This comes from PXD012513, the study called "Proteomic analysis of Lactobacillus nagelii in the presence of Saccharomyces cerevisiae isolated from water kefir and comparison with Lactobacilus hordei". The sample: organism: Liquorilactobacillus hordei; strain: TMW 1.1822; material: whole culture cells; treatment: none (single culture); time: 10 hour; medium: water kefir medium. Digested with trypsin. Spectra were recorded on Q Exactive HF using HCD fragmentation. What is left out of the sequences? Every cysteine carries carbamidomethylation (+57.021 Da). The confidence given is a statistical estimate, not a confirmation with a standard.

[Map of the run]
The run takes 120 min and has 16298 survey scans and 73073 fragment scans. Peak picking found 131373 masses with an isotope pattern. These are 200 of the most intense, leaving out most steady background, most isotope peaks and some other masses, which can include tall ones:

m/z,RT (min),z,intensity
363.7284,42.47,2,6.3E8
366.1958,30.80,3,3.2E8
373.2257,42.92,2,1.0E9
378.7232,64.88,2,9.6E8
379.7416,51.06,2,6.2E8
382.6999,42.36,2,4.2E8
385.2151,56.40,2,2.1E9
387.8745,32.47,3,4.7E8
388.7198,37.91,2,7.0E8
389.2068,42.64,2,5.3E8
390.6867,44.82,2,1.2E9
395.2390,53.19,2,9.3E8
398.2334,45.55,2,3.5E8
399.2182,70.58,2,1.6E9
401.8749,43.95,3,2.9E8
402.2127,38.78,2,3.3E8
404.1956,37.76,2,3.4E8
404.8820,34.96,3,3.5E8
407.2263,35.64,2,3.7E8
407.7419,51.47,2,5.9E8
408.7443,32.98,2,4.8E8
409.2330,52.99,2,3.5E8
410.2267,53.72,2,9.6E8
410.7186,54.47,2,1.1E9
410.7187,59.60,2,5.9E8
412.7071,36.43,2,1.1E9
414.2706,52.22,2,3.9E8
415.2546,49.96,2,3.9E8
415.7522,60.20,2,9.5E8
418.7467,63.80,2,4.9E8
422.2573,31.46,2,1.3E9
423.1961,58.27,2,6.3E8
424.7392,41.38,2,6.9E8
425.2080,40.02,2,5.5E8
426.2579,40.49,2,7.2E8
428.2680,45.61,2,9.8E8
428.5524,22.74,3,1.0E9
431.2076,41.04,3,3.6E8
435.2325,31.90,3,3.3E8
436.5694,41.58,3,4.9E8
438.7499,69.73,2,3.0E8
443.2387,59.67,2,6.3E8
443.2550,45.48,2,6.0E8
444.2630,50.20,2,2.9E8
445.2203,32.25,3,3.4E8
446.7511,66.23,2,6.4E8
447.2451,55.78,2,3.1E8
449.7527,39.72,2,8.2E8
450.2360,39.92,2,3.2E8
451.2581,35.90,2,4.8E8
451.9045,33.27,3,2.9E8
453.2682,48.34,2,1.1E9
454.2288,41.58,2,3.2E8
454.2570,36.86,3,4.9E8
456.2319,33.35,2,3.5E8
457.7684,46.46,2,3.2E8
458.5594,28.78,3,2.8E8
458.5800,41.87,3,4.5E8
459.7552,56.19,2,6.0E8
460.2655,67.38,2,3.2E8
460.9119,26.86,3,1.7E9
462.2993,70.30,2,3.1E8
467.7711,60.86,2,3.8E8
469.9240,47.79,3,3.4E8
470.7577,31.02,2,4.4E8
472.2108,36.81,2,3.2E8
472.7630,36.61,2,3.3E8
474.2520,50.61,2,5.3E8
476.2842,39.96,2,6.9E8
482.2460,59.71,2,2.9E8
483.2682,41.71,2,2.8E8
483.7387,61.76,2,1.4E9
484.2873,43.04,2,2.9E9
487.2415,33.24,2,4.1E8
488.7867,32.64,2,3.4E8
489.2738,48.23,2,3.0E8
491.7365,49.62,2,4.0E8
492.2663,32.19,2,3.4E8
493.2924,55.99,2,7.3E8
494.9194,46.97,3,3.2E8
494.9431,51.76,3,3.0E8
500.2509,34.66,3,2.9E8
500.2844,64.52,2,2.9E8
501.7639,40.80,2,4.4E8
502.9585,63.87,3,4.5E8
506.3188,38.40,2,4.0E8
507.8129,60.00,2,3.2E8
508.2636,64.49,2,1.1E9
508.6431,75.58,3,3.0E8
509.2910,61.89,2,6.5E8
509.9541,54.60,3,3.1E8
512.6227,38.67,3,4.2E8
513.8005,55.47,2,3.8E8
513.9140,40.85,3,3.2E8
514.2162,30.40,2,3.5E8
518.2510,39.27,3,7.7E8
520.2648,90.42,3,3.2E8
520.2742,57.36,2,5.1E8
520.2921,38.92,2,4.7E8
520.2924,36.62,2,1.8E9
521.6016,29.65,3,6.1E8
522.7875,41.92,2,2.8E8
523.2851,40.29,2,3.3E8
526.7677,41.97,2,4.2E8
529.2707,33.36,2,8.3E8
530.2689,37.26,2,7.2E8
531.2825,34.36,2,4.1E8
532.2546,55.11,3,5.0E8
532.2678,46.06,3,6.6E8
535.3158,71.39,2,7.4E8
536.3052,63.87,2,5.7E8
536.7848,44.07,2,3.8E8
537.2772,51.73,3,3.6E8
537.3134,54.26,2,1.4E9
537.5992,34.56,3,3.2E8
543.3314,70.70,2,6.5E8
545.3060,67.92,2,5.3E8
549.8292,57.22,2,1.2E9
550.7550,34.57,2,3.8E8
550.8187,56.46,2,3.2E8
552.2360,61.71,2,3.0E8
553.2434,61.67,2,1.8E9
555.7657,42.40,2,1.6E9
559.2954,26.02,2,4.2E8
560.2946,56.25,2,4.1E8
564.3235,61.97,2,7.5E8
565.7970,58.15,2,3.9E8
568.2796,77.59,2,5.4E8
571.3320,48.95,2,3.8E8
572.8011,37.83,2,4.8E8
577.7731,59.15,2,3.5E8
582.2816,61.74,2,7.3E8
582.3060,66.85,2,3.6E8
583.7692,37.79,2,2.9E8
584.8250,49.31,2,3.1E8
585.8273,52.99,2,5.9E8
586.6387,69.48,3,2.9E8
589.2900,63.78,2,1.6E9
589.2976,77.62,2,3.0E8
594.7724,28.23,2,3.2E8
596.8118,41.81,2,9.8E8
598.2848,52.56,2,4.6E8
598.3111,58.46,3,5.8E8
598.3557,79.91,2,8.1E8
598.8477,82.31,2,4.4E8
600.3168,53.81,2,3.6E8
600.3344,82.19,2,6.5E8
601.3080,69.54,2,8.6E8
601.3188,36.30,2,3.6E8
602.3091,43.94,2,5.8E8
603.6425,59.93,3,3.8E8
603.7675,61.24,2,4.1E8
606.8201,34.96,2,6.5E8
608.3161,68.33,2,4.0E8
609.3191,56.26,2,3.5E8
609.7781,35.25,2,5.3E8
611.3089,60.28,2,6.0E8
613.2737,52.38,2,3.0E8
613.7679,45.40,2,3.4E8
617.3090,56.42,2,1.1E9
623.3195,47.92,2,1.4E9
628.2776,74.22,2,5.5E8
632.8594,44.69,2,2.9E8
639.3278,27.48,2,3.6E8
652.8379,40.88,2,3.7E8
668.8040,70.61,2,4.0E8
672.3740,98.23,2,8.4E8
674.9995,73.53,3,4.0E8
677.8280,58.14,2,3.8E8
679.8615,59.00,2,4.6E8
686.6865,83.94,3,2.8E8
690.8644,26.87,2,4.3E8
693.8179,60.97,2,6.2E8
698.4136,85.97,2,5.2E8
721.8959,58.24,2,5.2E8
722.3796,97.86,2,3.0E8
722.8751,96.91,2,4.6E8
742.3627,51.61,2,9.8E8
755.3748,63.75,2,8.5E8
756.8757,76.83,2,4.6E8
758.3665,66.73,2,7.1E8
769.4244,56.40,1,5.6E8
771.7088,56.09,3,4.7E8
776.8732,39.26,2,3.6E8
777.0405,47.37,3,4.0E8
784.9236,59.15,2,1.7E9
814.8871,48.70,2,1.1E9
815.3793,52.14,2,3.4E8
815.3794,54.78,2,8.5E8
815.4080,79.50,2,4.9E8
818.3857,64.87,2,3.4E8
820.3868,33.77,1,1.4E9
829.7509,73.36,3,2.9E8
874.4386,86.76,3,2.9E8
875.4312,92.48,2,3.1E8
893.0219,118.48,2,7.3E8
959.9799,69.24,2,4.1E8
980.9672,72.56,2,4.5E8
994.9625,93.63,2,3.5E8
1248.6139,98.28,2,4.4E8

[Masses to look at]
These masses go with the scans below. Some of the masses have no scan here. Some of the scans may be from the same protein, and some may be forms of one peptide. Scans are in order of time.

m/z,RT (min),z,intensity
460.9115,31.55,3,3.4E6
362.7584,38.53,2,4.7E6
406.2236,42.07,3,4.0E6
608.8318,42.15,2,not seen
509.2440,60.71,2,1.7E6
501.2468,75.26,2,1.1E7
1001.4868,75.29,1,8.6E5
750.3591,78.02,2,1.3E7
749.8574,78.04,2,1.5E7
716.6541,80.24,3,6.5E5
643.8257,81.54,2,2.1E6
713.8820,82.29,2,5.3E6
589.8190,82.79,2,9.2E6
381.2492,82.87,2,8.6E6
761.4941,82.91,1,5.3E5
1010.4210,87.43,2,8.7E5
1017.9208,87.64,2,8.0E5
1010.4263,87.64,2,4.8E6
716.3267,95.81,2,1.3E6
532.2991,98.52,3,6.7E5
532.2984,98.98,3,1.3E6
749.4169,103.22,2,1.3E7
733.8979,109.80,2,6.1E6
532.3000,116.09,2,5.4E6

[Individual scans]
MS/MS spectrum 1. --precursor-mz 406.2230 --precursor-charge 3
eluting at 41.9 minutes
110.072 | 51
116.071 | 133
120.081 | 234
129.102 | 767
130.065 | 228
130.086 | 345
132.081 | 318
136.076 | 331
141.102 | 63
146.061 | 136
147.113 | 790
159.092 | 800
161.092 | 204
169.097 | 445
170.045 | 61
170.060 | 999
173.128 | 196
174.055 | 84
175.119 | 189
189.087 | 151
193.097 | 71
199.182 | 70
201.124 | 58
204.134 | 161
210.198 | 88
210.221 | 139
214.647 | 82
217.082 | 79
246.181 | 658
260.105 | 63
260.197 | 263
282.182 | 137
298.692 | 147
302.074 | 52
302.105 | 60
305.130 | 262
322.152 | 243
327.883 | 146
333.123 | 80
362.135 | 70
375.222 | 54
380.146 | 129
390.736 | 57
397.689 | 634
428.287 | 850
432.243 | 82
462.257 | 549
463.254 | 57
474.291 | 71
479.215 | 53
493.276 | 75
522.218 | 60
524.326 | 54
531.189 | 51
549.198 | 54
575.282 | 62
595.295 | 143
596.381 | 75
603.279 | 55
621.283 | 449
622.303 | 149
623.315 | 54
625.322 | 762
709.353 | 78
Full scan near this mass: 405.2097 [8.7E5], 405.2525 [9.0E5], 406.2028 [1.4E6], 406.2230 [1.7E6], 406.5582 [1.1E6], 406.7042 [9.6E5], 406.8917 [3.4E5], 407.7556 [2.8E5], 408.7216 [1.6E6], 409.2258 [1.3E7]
Fragment annotation: 147.113 y1, 260.197 y2, 428.287 y4, 214.647 y4²⁺, 596.381 y6, 298.692 y6²⁺, 621.283 b5, 129.102 y1-H2O, 130.086 y1-NH3, 603.279 b5-H2O, 282.182 internal-PAI, 522.218 internal-KDYD, 136.076 immonium Y
Proposed sequence: VKDYDPAPAIK
Match probability: 90%

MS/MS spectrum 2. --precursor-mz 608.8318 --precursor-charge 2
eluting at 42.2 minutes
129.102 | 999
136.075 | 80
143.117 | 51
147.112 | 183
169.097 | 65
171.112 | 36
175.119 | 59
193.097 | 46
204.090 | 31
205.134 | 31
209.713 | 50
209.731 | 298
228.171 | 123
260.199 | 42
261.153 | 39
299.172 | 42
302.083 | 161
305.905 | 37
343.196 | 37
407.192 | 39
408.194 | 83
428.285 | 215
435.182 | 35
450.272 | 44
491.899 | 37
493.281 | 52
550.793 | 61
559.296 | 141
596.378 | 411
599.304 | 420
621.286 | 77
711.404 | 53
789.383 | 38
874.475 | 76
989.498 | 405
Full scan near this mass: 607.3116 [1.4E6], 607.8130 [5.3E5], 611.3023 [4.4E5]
The same neutral mass as scan 1, in a different charge state and at about the same time. Shared peaks include scan 1's b5, y1, y2, y4 and y6.
Fragment annotation: 147.112 y1, 260.199 y2, 428.285 y4, 596.378 y6, 711.404 y7, 874.475 y8, 989.498 y9, 559.296 y10²⁺, 228.171 b2, 343.196 b3, 621.286 b5, 789.383 b7, 129.102 y1-H2O, 550.793 y10-NH3²⁺, 169.097 internal-PA, 407.192 internal-KDY, 450.272 internal-PAPAI, 136.075 immonium Y
Proposed sequence: VKDYDPAPAIK
Match probability: 99%

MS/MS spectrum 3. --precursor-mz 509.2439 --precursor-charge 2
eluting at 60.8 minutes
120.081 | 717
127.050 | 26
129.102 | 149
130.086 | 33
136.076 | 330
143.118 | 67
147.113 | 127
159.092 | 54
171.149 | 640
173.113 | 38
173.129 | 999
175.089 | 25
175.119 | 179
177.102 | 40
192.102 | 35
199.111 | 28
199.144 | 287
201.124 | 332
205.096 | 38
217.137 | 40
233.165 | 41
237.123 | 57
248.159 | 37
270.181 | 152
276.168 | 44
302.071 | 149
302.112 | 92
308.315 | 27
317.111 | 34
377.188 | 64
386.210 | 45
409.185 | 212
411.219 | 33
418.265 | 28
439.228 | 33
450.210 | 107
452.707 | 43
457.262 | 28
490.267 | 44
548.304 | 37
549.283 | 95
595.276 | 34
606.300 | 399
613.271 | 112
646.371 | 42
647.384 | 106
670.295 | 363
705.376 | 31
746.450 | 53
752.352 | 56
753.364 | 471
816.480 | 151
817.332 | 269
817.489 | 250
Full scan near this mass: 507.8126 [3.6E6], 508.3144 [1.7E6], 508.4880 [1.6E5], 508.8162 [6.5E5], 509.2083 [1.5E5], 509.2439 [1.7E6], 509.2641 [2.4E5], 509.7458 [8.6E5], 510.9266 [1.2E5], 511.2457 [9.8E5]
Fragment annotation: 175.119 y1, 450.210 y3, 613.271 y4, 670.295 y5, 409.185 y6²⁺, 201.124 b2, 386.210 y3-CH4SO, 606.300 y5-CH4SO, 753.364 y6-CH4SO, 377.188 y6-CH4SO²⁺, 173.129 a2, 177.102 internal-FG-CO, 205.096 internal-FG, 120.081 immonium F, 136.076 immonium Y
Proposed sequence: SLFGYQM[Oxidation]R
Match probability: 98%

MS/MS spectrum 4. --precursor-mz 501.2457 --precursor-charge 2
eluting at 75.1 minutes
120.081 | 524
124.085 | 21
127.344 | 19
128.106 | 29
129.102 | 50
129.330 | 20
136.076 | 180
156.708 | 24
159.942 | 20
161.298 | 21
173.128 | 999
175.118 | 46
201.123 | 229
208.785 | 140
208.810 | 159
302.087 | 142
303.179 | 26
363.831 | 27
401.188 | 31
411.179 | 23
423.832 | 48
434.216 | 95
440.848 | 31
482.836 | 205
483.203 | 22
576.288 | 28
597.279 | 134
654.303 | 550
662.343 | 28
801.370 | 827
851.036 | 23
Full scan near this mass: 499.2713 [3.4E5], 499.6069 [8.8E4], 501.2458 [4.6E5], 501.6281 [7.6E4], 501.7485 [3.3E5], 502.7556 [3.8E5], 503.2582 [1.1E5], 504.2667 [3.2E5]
Relative to scan 3, this peptide measures about 16.00 Da lighter. Recurring here: scan 3's b2 and y1. Moved by the same mass, divided by the ion's charge: that scan's y3 to 434.216, y4 to 597.279, y5 to 654.303, y6²⁺ to 401.188.
Fragment annotation: 175.118 y1, 434.216 y3, 597.279 y4, 654.303 y5, 801.370 y6, 401.188 y6²⁺, 201.123 b2, 173.128 a2, 120.081 immonium F, 136.076 immonium Y
Proposed sequence: SLFGYQMR
Match probability: 99%

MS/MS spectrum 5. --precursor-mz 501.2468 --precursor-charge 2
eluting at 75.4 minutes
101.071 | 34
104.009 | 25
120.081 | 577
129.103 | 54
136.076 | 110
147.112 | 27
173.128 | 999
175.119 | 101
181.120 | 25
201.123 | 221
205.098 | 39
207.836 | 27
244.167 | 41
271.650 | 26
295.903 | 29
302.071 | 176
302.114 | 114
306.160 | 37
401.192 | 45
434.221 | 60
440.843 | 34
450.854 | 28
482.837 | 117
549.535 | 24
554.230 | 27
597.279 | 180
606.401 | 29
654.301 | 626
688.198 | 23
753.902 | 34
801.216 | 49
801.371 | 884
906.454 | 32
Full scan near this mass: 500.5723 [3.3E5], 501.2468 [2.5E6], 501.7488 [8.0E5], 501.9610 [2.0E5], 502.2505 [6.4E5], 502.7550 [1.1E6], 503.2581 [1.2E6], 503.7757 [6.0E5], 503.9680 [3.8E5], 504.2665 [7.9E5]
The same precursor as scan 4 and at about the same time. The peaks in common include that scan's b2, y1, y3, y4, y5, y6 and y6²⁺.
Fragment annotation: 175.119 y1, 306.160 y2, 434.221 y3, 597.279 y4, 654.301 y5, 801.371 y6, 401.192 y6²⁺, 201.123 b2, 173.128 a2, 205.098 internal-FG, 101.071 immonium Q, 120.081 immonium F, 136.076 immonium Y
Proposed sequence: SLFGYQMR
Match probability: 99%

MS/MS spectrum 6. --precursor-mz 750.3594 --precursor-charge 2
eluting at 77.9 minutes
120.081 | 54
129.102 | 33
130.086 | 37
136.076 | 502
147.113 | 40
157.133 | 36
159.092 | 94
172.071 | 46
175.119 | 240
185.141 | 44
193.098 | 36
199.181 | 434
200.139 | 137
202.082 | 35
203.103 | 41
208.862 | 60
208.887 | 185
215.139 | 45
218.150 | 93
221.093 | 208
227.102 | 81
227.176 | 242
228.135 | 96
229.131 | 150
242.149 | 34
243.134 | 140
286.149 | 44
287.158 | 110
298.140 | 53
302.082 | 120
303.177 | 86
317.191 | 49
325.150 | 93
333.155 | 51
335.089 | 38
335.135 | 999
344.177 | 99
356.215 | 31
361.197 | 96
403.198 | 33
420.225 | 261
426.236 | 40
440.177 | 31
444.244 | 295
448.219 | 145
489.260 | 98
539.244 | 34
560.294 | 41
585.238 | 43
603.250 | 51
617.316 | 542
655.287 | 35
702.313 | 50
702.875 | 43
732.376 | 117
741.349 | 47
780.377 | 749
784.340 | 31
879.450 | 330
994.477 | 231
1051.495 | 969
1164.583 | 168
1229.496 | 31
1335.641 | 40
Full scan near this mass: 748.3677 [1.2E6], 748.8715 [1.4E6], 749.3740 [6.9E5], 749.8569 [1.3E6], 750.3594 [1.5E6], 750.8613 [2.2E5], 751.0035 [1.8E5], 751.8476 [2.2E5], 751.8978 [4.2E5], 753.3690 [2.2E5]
Fragment annotation: 175.119 y1, 361.197 y2, 489.260 y3, 560.294 y4, 617.316 y5, 780.377 y6, 879.450 y7, 994.477 y8, 1051.495 y9, 1164.583 y10, 1335.641 y12, 221.093 b2, 335.135 b3, 448.219 b4, 344.177 y2-NH3, 603.250 b6-NH3, 702.313 b7-NH3, 193.098 a2, 420.225 a4, 741.349 precursor-NH3²⁺, 172.071 internal-GN, 200.139 internal-NL-CO, 228.135 internal-NL, 136.076 immonium Y, 159.092 immonium W
Proposed sequence: YGNLGDVYGAQWR picked at isotope +1
Match probability: 99%

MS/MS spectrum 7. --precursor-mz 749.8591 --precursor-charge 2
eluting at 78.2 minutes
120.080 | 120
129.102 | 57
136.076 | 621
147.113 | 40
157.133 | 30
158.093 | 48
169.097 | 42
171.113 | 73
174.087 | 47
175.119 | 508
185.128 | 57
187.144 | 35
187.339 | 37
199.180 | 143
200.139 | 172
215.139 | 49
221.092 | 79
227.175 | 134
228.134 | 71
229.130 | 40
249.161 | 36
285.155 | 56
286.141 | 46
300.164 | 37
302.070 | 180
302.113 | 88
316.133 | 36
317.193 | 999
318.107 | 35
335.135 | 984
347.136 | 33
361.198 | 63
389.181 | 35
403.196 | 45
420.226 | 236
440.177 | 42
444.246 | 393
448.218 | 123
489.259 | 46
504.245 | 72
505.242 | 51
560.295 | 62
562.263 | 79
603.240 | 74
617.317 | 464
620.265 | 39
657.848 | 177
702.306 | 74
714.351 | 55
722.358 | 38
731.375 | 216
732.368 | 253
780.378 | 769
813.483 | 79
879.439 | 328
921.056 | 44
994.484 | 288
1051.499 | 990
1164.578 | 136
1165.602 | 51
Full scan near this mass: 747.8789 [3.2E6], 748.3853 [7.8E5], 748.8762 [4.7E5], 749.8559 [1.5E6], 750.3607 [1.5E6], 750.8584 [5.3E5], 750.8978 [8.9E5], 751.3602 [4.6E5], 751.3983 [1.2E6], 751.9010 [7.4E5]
Fragment annotation: 175.119 y1, 361.198 y2, 489.259 y3, 560.295 y4, 617.317 y5, 780.378 y6, 879.439 y7, 994.484 y8, 1051.499 y9, 1164.578 y10, 221.092 b2, 335.135 b3, 448.218 b4, 505.242 b5, 620.265 b6, 158.093 y1-NH3, 318.107 b3-NH3, 603.240 b6-NH3, 702.306 b7-NH3, 420.226 a4, 171.113 internal-LG, 200.139 internal-NL-CO, 228.134 internal-NL, 285.155 internal-GNL, 286.141 internal-LGD, 136.076 immonium Y
Proposed sequence: YGNLGDVYGAQWR
Match probability: 99%

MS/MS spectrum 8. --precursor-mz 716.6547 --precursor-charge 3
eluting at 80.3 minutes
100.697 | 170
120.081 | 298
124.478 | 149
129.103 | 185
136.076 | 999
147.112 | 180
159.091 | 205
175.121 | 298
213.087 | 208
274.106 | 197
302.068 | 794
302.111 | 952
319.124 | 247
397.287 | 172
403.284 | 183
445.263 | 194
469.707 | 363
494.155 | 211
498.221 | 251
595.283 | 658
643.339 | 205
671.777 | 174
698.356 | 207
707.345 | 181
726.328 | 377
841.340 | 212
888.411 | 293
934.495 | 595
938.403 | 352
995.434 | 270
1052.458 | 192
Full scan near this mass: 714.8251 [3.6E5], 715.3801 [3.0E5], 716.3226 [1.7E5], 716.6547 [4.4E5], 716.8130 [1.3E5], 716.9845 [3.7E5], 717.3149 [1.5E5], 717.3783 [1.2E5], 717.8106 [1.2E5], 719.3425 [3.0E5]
Fragment annotation: 175.121 y1, 595.283 y5, 726.328 y6, 841.340 y7, 938.403 y8, 469.707 y8²⁺, 995.434 y9, 498.221 y9²⁺, 888.411 b7, 213.087 internal-PD, 120.081 immonium F, 136.076 immonium Y, 159.091 immonium W
Proposed sequence: KWIESDEYTGPDMTDFGR picked at isotope +1
Match probability: 90%

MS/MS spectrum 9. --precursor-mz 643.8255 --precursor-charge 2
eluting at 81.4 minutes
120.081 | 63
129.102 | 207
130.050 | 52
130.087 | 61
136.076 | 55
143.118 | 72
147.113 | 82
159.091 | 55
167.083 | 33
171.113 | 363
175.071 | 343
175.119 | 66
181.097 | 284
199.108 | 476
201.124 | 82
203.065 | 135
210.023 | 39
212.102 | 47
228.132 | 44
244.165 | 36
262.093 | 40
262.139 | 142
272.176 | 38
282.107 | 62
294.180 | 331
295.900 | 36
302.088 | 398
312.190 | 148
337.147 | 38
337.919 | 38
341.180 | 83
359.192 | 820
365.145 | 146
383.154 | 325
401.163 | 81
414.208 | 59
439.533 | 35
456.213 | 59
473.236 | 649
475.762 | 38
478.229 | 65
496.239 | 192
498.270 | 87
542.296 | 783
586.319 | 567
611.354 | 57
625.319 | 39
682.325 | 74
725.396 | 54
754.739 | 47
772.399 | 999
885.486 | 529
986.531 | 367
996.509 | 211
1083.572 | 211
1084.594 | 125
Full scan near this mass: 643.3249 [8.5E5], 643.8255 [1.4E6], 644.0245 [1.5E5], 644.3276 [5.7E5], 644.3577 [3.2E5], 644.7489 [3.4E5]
Fragment annotation: 147.113 y1, 262.139 y2, 359.192 y3, 473.236 y4, 586.319 y5, 772.399 y6, 885.486 y7, 986.531 y8, 542.296 y9²⁺, 203.065 b2, 401.163 b4, 129.102 y1-H2O, 130.087 y1-NH3, 341.180 y3-H2O, 456.213 y4-NH3, 282.107 b3-H2O, 383.154 b4-H2O, 496.239 b5-H2O, 682.325 b6-H2O, 175.071 a2, 171.113 internal-PT-CO, 181.097 internal-PT-H2O, 199.108 internal-PT, 212.102 internal-NP, 228.132 internal-LN, 294.180 internal-PTL-H2O, 312.190 internal-PTL, 498.270 internal-PTLW, 611.354 internal-PTLWL, 725.396 internal-PTLWLN, 159.091 immonium W
Proposed sequence: DSPTLWLNPDK picked at isotope +1
Match probability: 99%

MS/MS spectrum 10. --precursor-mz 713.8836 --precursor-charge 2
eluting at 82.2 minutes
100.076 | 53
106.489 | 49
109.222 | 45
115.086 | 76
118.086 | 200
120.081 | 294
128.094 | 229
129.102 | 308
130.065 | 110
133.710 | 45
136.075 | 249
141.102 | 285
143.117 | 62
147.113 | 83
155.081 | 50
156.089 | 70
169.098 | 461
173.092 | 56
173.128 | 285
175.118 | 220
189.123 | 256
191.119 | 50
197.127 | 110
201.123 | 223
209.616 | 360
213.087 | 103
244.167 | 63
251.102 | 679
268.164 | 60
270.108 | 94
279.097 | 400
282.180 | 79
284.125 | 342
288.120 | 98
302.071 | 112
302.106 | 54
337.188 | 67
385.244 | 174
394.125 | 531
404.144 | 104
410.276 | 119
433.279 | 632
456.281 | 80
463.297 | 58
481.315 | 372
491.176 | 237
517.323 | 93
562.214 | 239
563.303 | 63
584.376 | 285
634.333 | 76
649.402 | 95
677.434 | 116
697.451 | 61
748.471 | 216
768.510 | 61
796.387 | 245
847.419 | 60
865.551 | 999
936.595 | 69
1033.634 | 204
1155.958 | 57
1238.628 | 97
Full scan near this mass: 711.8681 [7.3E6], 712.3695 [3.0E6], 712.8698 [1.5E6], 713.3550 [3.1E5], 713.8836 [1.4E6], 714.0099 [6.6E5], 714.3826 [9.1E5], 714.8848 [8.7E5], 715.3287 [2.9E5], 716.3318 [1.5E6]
Fragment annotation: 118.086 y1, 189.123 y2, 385.244 y4, 456.281 y5, 584.376 y6, 865.551 y9, 433.279 y9²⁺, 936.595 y10, 1033.634 y11, 517.323 y11²⁺, 279.097 b2, 394.125 b3, 491.176 b4, 562.214 b5, 1238.628 b12, 100.076 y1-H2O, 251.102 a2, 141.102 internal-PA-CO, 169.098 internal-PA, 197.127 internal-PV, 213.087 internal-DP, 268.164 internal-APV, 282.180 internal-PAI, 284.125 internal-DPA, 337.188 internal-PAPA, 410.276 internal-PAIK, 481.315 internal-PAIKA, 136.075 immonium Y
Proposed sequence: DYDPAPAIKAPVAV
Match probability: 99%

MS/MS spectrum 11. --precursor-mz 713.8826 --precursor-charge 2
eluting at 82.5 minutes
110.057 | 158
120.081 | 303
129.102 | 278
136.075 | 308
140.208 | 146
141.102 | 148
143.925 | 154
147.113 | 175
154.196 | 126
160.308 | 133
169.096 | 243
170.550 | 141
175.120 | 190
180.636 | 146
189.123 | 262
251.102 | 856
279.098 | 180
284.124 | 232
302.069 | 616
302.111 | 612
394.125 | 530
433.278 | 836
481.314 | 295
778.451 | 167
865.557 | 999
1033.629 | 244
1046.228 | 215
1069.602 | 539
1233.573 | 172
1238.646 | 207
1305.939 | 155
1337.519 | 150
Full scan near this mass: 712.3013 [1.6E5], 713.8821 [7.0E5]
The same precursor as scan 10 and at about the same time. The peaks in common include scan 10's b2, b3, b12, y2, y9, y9²⁺ and y11.
Fragment annotation: 189.123 y2, 865.557 y9, 433.278 y9²⁺, 1033.629 y11, 279.098 b2, 394.125 b3, 1238.646 b12, 251.102 a2, 141.102 internal-PA-CO, 169.096 internal-PA, 284.124 internal-DPA, 481.314 internal-PAIKA, 136.075 immonium Y
Proposed sequence: DYDPAPAIKAPVAV
Match probability: 90%

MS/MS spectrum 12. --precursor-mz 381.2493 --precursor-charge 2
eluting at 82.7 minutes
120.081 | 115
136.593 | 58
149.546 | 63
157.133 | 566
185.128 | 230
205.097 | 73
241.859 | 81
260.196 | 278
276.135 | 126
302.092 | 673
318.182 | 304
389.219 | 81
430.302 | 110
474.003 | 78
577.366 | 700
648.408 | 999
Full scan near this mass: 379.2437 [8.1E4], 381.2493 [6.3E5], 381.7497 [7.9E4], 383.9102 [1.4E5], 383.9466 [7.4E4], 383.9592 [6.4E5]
Fragment annotation: 260.196 y2, 430.302 y4, 577.366 y5, 648.408 y6, 185.128 b2, 389.219 b4, 157.133 a2, 205.097 internal-FG, 276.135 internal-AFG, 318.182 internal-FGL, 120.081 immonium F
Proposed sequence: IAFGLIK
Match probability: 98%

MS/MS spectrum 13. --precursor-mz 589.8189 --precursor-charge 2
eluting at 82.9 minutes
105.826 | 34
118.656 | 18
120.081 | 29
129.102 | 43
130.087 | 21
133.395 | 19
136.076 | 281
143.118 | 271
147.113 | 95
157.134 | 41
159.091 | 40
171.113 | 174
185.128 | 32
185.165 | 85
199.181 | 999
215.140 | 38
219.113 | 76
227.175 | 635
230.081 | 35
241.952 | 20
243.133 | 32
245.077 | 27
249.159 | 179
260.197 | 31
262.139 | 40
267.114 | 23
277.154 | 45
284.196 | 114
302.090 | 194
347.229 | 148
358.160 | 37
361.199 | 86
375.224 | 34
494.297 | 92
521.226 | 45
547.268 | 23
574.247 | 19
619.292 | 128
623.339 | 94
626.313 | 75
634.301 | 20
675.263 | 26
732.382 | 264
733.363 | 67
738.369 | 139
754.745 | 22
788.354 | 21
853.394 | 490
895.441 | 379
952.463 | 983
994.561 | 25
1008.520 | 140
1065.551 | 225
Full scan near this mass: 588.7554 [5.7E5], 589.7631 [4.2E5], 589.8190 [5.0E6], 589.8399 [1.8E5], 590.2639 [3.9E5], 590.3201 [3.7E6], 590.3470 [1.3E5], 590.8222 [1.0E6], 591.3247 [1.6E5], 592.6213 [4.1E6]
Fragment annotation: 147.113 y1, 260.197 y2, 347.229 y3, 494.297 y4, 623.339 y5, 738.369 y6, 853.394 y7, 952.463 y8, 1065.551 y9, 227.175 b2, 129.102 y1-H2O, 130.087 y1-NH3, 199.181 a2, 245.077 internal-DE, 120.081 immonium F
Proposed sequence: ILVDDEFSIK
Match probability: 99%

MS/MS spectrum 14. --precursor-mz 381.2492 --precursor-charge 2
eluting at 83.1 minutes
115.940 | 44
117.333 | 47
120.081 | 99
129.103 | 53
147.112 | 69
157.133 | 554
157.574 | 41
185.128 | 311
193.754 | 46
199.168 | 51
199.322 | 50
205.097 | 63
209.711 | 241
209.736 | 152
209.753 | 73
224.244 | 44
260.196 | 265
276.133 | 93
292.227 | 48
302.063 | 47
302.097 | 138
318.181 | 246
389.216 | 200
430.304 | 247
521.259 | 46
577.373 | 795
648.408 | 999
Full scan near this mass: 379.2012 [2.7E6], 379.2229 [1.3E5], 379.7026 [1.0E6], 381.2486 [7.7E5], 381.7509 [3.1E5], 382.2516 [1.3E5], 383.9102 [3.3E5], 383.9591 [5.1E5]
Same precursor as scan 12 and at about the same time. Shared peaks include scan 12's b2, b4, y2, y4, y5 and y6.
Fragment annotation: 147.112 y1, 260.196 y2, 430.304 y4, 577.373 y5, 648.408 y6, 185.128 b2, 389.216 b4, 129.103 y1-H2O, 157.133 a2, 205.097 internal-FG, 276.133 internal-AFG, 318.181 internal-FGL, 120.081 immonium F
Proposed sequence: IAFGLIK
Match probability: 98%

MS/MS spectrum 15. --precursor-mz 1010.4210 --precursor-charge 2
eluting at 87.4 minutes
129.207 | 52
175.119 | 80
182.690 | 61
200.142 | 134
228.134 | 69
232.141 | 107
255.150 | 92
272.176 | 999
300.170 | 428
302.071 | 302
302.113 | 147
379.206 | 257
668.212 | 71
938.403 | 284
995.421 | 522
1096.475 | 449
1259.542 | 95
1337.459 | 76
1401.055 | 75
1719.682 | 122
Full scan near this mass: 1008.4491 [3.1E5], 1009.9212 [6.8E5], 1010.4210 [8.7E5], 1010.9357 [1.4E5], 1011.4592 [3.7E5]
Fragment annotation: 175.119 y1, 232.141 y2, 379.206 y3, 938.403 y8, 995.421 y9, 1096.475 y10, 1259.542 y11, 1719.682 y15, 300.170 b2, 272.176 a2
Proposed sequence: WIESDEYTGPDMTDFGR picked at isotope +1
Match probability: 99%

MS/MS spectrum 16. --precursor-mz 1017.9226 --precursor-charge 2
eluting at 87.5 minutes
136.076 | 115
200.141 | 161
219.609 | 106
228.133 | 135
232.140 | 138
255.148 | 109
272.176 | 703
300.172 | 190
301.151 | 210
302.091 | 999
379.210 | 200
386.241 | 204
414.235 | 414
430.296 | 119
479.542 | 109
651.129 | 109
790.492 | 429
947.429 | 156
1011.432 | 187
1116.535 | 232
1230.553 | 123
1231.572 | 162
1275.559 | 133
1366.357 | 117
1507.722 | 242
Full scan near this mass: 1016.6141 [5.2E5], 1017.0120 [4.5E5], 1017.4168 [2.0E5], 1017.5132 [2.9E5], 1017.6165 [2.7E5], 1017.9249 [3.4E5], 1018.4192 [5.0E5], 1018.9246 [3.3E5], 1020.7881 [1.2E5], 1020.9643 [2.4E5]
Fragment annotation: 232.140 y2, 379.210 y3, 1011.432 y9, 300.172 b2, 272.176 a2, 136.076 immonium Y
Proposed sequence: WIESDEYTGPDM[Oxidation]TDFGR
Match probability: 80%

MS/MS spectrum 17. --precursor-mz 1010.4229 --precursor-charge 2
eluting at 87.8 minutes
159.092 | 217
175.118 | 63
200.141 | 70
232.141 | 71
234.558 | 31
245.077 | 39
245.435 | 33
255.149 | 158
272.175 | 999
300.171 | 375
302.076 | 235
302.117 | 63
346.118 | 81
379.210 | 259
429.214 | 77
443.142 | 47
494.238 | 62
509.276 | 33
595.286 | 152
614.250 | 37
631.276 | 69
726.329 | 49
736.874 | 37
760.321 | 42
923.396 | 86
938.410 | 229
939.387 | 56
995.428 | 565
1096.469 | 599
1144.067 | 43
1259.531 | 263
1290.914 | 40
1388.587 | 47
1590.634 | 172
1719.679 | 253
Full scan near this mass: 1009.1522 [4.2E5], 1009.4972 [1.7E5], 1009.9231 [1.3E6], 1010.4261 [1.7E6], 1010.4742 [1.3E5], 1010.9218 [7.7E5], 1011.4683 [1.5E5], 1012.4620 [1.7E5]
Fragment annotation: 175.118 y1, 232.141 y2, 379.210 y3, 494.238 y4, 595.286 y5, 726.329 y6, 938.410 y8, 995.428 y9, 1096.469 y10, 1259.531 y11, 1388.587 y12, 1590.634 y14, 1719.679 y15, 300.171 b2, 429.214 b3, 631.276 b5, 760.321 b6, 923.396 b7, 272.175 a2, 245.077 internal-DE, 159.092 immonium W
Proposed sequence: WIESDEYTGPDMTDFGR picked at isotope +1
Match probability: 99%

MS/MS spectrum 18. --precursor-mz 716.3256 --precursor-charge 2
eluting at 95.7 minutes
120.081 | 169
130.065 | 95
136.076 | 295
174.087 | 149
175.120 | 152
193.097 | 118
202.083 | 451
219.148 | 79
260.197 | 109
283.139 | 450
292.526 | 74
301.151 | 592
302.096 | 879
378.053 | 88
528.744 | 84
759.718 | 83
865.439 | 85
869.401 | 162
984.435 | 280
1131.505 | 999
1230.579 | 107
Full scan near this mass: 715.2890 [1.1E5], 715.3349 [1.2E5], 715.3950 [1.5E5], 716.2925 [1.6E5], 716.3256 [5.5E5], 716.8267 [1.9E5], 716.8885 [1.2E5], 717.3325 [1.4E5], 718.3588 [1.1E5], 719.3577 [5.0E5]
Fragment annotation: 260.197 y2, 869.401 y7, 984.435 y8, 1131.505 y9, 1230.579 y10, 202.083 b2, 301.151 b3, 283.139 b3-H2O, 174.087 a2, 120.081 immonium F
Proposed sequence: NSVFDFEMSDIK
Match probability: 90%

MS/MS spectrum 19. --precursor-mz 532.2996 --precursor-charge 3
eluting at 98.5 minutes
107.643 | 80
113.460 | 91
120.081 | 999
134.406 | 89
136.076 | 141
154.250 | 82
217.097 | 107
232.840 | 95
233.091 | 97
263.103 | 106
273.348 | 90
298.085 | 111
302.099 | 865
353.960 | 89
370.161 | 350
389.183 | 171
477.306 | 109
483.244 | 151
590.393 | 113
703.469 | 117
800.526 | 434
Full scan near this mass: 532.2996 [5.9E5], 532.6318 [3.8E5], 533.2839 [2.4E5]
Fragment annotation: 477.306 y4, 590.393 y5, 703.469 y6, 800.526 y7, 263.103 b2, 120.081 immonium F
Proposed sequence: FDLSQGFPLLTTKK
Match probability: 90%

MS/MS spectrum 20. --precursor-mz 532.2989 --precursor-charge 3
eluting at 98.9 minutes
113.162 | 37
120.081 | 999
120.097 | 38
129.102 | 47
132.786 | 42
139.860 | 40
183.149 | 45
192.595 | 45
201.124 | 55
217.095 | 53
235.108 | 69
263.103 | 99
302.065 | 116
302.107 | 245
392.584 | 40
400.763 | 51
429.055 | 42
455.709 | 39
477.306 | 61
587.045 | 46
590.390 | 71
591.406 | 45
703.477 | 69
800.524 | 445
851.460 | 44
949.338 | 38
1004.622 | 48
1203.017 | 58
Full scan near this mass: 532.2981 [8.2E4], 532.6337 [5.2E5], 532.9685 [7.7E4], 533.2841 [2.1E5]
Same precursor as scan 19 and at about the same time. Shared peaks include that scan's b2, y4, y5, y6 and y7.
Fragment annotation: 477.306 y4, 590.390 y5, 703.477 y6, 800.524 y7, 400.763 y7²⁺, 1004.622 y9, 263.103 b2, 129.102 y1-H2O, 235.108 a2, 201.124 internal-LS, 120.081 immonium F
Proposed sequence: FDLSQGFPLLTTKK
Match probability: 90%

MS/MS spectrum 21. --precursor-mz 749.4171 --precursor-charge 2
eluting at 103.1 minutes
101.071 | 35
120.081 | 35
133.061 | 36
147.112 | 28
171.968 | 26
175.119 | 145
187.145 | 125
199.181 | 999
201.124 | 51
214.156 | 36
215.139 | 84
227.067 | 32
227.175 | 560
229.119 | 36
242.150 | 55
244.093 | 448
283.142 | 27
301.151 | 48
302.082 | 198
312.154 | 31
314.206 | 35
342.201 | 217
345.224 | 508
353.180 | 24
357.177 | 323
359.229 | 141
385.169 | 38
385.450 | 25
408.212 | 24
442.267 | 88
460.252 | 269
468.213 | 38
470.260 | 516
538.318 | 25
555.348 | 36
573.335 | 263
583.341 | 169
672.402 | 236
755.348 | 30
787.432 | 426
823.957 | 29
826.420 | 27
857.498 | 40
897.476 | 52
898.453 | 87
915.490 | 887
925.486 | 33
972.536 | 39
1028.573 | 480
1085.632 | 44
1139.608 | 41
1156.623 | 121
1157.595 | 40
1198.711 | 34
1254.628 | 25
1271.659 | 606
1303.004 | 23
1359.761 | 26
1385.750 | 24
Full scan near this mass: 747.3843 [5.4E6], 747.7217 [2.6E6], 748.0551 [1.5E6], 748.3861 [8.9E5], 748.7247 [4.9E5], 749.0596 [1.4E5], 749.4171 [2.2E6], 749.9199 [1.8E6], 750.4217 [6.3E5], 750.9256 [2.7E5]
Fragment annotation: 175.119 y1, 345.224 y3, 460.252 y4, 573.335 y5, 672.402 y6, 787.432 y7, 915.490 y8, 1028.573 y9, 1156.623 y10, 1271.659 y11, 227.175 b2, 342.201 b3, 470.260 b4, 583.341 b5, 826.420 b7, 897.476 y8-H2O, 898.453 y8-NH3, 1139.608 y10-NH3, 1254.628 y11-NH3, 199.181 a2, 314.206 a3, 442.267 a4, 555.348 a5, 201.124 internal-ID-CO, 214.156 internal-QI-CO, 229.119 internal-ID, 242.150 internal-QI, 244.093 internal-DQ, 357.177 internal-IDQ, 101.071 immonium Q
Proposed sequence: IIDQIQDVIDGIR
Match probability: 99%

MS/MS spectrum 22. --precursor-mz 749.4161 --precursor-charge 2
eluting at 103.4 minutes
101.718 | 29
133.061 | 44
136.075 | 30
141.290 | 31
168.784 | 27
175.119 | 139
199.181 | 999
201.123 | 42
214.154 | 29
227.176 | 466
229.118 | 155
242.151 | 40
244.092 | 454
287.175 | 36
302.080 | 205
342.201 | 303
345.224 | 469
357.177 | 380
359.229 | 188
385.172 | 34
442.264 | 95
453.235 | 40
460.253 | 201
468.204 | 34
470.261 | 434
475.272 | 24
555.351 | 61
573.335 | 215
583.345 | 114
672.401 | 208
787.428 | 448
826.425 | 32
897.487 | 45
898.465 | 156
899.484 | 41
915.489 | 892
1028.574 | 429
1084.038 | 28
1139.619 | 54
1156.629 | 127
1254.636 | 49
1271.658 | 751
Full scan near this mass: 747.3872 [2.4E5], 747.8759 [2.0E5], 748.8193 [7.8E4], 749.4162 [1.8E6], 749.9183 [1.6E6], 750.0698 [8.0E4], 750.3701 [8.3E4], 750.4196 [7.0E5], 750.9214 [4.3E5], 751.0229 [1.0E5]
Same precursor as scan 21 and at about the same time. The peaks in common include scan 21's y4, y5, y6, y7, y8, y9, y10 and y11.
Fragment annotation: 175.119 y1, 345.224 y3, 460.253 y4, 573.335 y5, 672.401 y6, 787.428 y7, 915.489 y8, 1028.574 y9, 1156.629 y10, 1271.658 y11, 227.176 b2, 342.201 b3, 470.261 b4, 583.345 b5, 826.425 b7, 898.465 y8-NH3, 1254.636 y11-NH3, 453.235 b4-NH3, 199.181 a2, 442.264 a4, 555.351 a5, 201.123 internal-ID-CO, 214.154 internal-QI-CO, 229.118 internal-ID, 242.151 internal-QI, 244.092 internal-DQ, 357.177 internal-IDQ
Proposed sequence: IIDQIQDVIDGIR
Match probability: 99%

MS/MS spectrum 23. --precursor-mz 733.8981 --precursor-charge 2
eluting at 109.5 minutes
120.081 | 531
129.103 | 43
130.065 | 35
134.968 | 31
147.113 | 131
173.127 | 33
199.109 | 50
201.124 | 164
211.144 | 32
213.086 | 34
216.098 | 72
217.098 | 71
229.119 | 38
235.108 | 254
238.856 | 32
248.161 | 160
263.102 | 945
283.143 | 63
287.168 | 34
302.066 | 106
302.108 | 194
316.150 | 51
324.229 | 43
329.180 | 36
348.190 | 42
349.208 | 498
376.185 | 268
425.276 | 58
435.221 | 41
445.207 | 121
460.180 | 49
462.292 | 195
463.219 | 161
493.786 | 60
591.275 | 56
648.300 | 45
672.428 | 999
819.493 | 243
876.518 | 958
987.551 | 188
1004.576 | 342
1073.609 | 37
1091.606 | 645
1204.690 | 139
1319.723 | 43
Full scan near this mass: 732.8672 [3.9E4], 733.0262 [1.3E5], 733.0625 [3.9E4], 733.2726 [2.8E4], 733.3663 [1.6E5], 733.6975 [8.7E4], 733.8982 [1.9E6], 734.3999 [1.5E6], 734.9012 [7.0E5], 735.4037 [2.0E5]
Relative to scan 20, this peptide measures about 128.09 Da lighter. Recurring here: that scan's b2. Shifted by that mass: that scan's y4 to 349.208 (y3 here), y5 to 462.292 (y4 here), y7 to 672.428 (y6 here), y9 to 876.518 (y8 here).
Fragment annotation: 147.113 y1, 248.161 y2, 349.208 y3, 462.292 y4, 672.428 y6, 819.493 y7, 876.518 y8, 1004.576 y9, 1091.606 y10, 1204.690 y11, 1319.723 y12, 263.102 b2, 376.185 b3, 463.219 b4, 591.275 b5, 648.300 b6, 129.103 y1-H2O, 987.551 y9-NH3, 493.786 y9-H2O²⁺, 1073.609 y10-H2O, 445.207 b4-H2O, 235.108 a2, 348.190 a3, 435.221 a4, 173.127 internal-LS-CO, 201.124 internal-LS, 211.144 internal-PL, 216.098 internal-SQ, 229.119 internal-DL, 316.150 internal-DLS, 324.229 internal-PLL, 329.180 internal-LSQ, 425.276 internal-PLLT, 120.081 immonium F
Proposed sequence: FDLSQGFPLLTTK
Match probability: 99%

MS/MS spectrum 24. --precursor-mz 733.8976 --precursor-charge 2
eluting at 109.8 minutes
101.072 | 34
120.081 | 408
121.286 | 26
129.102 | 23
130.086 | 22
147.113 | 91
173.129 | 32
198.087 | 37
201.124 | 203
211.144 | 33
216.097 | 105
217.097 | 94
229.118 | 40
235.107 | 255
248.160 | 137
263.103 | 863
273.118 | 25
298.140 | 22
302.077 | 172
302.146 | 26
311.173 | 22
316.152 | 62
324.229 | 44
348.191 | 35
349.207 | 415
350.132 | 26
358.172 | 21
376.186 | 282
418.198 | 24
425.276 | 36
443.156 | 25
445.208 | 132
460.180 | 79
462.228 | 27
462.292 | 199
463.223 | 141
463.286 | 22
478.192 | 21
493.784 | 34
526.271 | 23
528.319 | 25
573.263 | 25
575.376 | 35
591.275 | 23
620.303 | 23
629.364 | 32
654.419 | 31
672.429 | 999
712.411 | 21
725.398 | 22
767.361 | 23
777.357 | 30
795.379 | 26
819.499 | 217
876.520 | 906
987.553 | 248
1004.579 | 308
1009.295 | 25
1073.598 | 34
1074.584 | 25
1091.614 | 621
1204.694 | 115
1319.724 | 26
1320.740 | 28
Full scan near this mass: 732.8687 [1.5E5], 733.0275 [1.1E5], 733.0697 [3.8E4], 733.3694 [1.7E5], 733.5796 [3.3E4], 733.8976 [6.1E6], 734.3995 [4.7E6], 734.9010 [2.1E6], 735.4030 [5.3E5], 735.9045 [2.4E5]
Same precursor as scan 23 and at about the same time. Shared peaks include that scan's y4, y6, y7, y8, y9, y10, y11 and y12.
Fragment annotation: 147.113 y1, 248.160 y2, 349.207 y3, 462.292 y4, 575.376 y5, 672.429 y6, 819.499 y7, 876.520 y8, 1004.579 y9, 1091.614 y10, 1204.694 y11, 1319.724 y12, 263.103 b2, 376.186 b3, 463.223 b4, 591.275 b5, 129.102 y1-H2O, 130.086 y1-NH3, 654.419 y6-H2O, 987.553 y9-NH3, 493.784 y9-H2O²⁺, 1073.598 y10-H2O, 1074.584 y10-NH3, 358.172 b3-H2O, 445.208 b4-H2O, 573.263 b5-H2O, 777.357 b7-H2O, 235.107 a2, 348.191 a3, 173.129 internal-LS-CO, 198.087 internal-SQ-H2O, 201.124 internal-LS, 211.144 internal-PL, 216.097 internal-SQ, 229.118 internal-DL, 273.118 internal-SQG, 298.140 internal-DLS-H2O, 316.152 internal-DLS, 324.229 internal-PLL, 425.276 internal-PLLT, 101.072 immonium Q, 120.081 immonium F
Proposed sequence: FDLSQGFPLLTTK
Match probability: 99%

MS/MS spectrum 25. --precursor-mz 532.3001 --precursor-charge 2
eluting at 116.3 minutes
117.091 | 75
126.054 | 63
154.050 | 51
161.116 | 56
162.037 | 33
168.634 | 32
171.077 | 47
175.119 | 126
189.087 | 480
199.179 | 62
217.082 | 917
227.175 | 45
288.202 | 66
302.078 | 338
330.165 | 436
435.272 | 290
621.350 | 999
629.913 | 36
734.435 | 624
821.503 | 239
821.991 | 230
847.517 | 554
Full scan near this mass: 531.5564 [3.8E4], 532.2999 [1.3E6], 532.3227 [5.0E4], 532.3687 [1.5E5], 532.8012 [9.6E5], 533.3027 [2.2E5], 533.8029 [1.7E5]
Fragment annotation: 175.119 y1, 288.202 y2, 435.272 y3, 621.350 y4, 734.435 y5, 847.517 y6, 217.082 b2, 330.165 b3, 189.087 a2, 199.179 internal-LL-CO, 227.175 internal-LL
Proposed sequence: SELLWFLR
Match probability: 99%

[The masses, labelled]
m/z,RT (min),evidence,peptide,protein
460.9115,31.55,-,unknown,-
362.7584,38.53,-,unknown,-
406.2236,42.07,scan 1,VKDYDPAPAIK,thyA
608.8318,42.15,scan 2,VKDYDPAPAIK,thyA
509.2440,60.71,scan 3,SLFGYQM[Oxidation]R,thyA
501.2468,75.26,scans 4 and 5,SLFGYQMR,thyA
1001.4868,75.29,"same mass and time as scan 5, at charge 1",SLFGYQMR,thyA
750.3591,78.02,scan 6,YGNLGDVYGAQWR picked at isotope +1,thyA
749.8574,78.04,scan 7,YGNLGDVYGAQWR,thyA
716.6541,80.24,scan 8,KWIESDEYTGPDMTDFGR picked at isotope +1,thyA
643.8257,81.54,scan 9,DSPTLWLNPDK picked at isotope +1,thyA
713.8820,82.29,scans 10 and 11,DYDPAPAIKAPVAV,thyA
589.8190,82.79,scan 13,ILVDDEFSIK,thyA
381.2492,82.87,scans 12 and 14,IAFGLIK,thyA
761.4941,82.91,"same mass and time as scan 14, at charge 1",IAFGLIK,thyA
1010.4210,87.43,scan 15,WIESDEYTGPDMTDFGR picked at isotope +1,thyA
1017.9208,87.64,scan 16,WIESDEYTGPDM[Oxidation]TDFGR (uncertain),"thyA, if the peptide is right"
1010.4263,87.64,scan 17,WIESDEYTGPDMTDFGR picked at isotope +1,thyA
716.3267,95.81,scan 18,NSVFDFEMSDIK,thyA
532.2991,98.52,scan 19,FDLSQGFPLLTTKK,thyA
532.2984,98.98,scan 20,FDLSQGFPLLTTKK,thyA
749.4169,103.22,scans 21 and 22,IIDQIQDVIDGIR,thyA
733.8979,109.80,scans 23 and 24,FDLSQGFPLLTTK,thyA
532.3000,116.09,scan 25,SELLWFLR,thyA

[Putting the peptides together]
- Scans 1, 2, 3, 4, 5, 6, 7, 8, 9, 10, 11, 12, 13, 14, 15, 17, 18, 19, 20, 21, 22, 23, 24 and 25: 14 peptides of Thymidylate synthase (thyA, A0A3Q8C9I6, Liquorilactobacillus hordei). These scans cover residues 32-68, 91-108, 131-153, 162-174 and 280-318 of its 318 residues. Scan 16 may belong here too.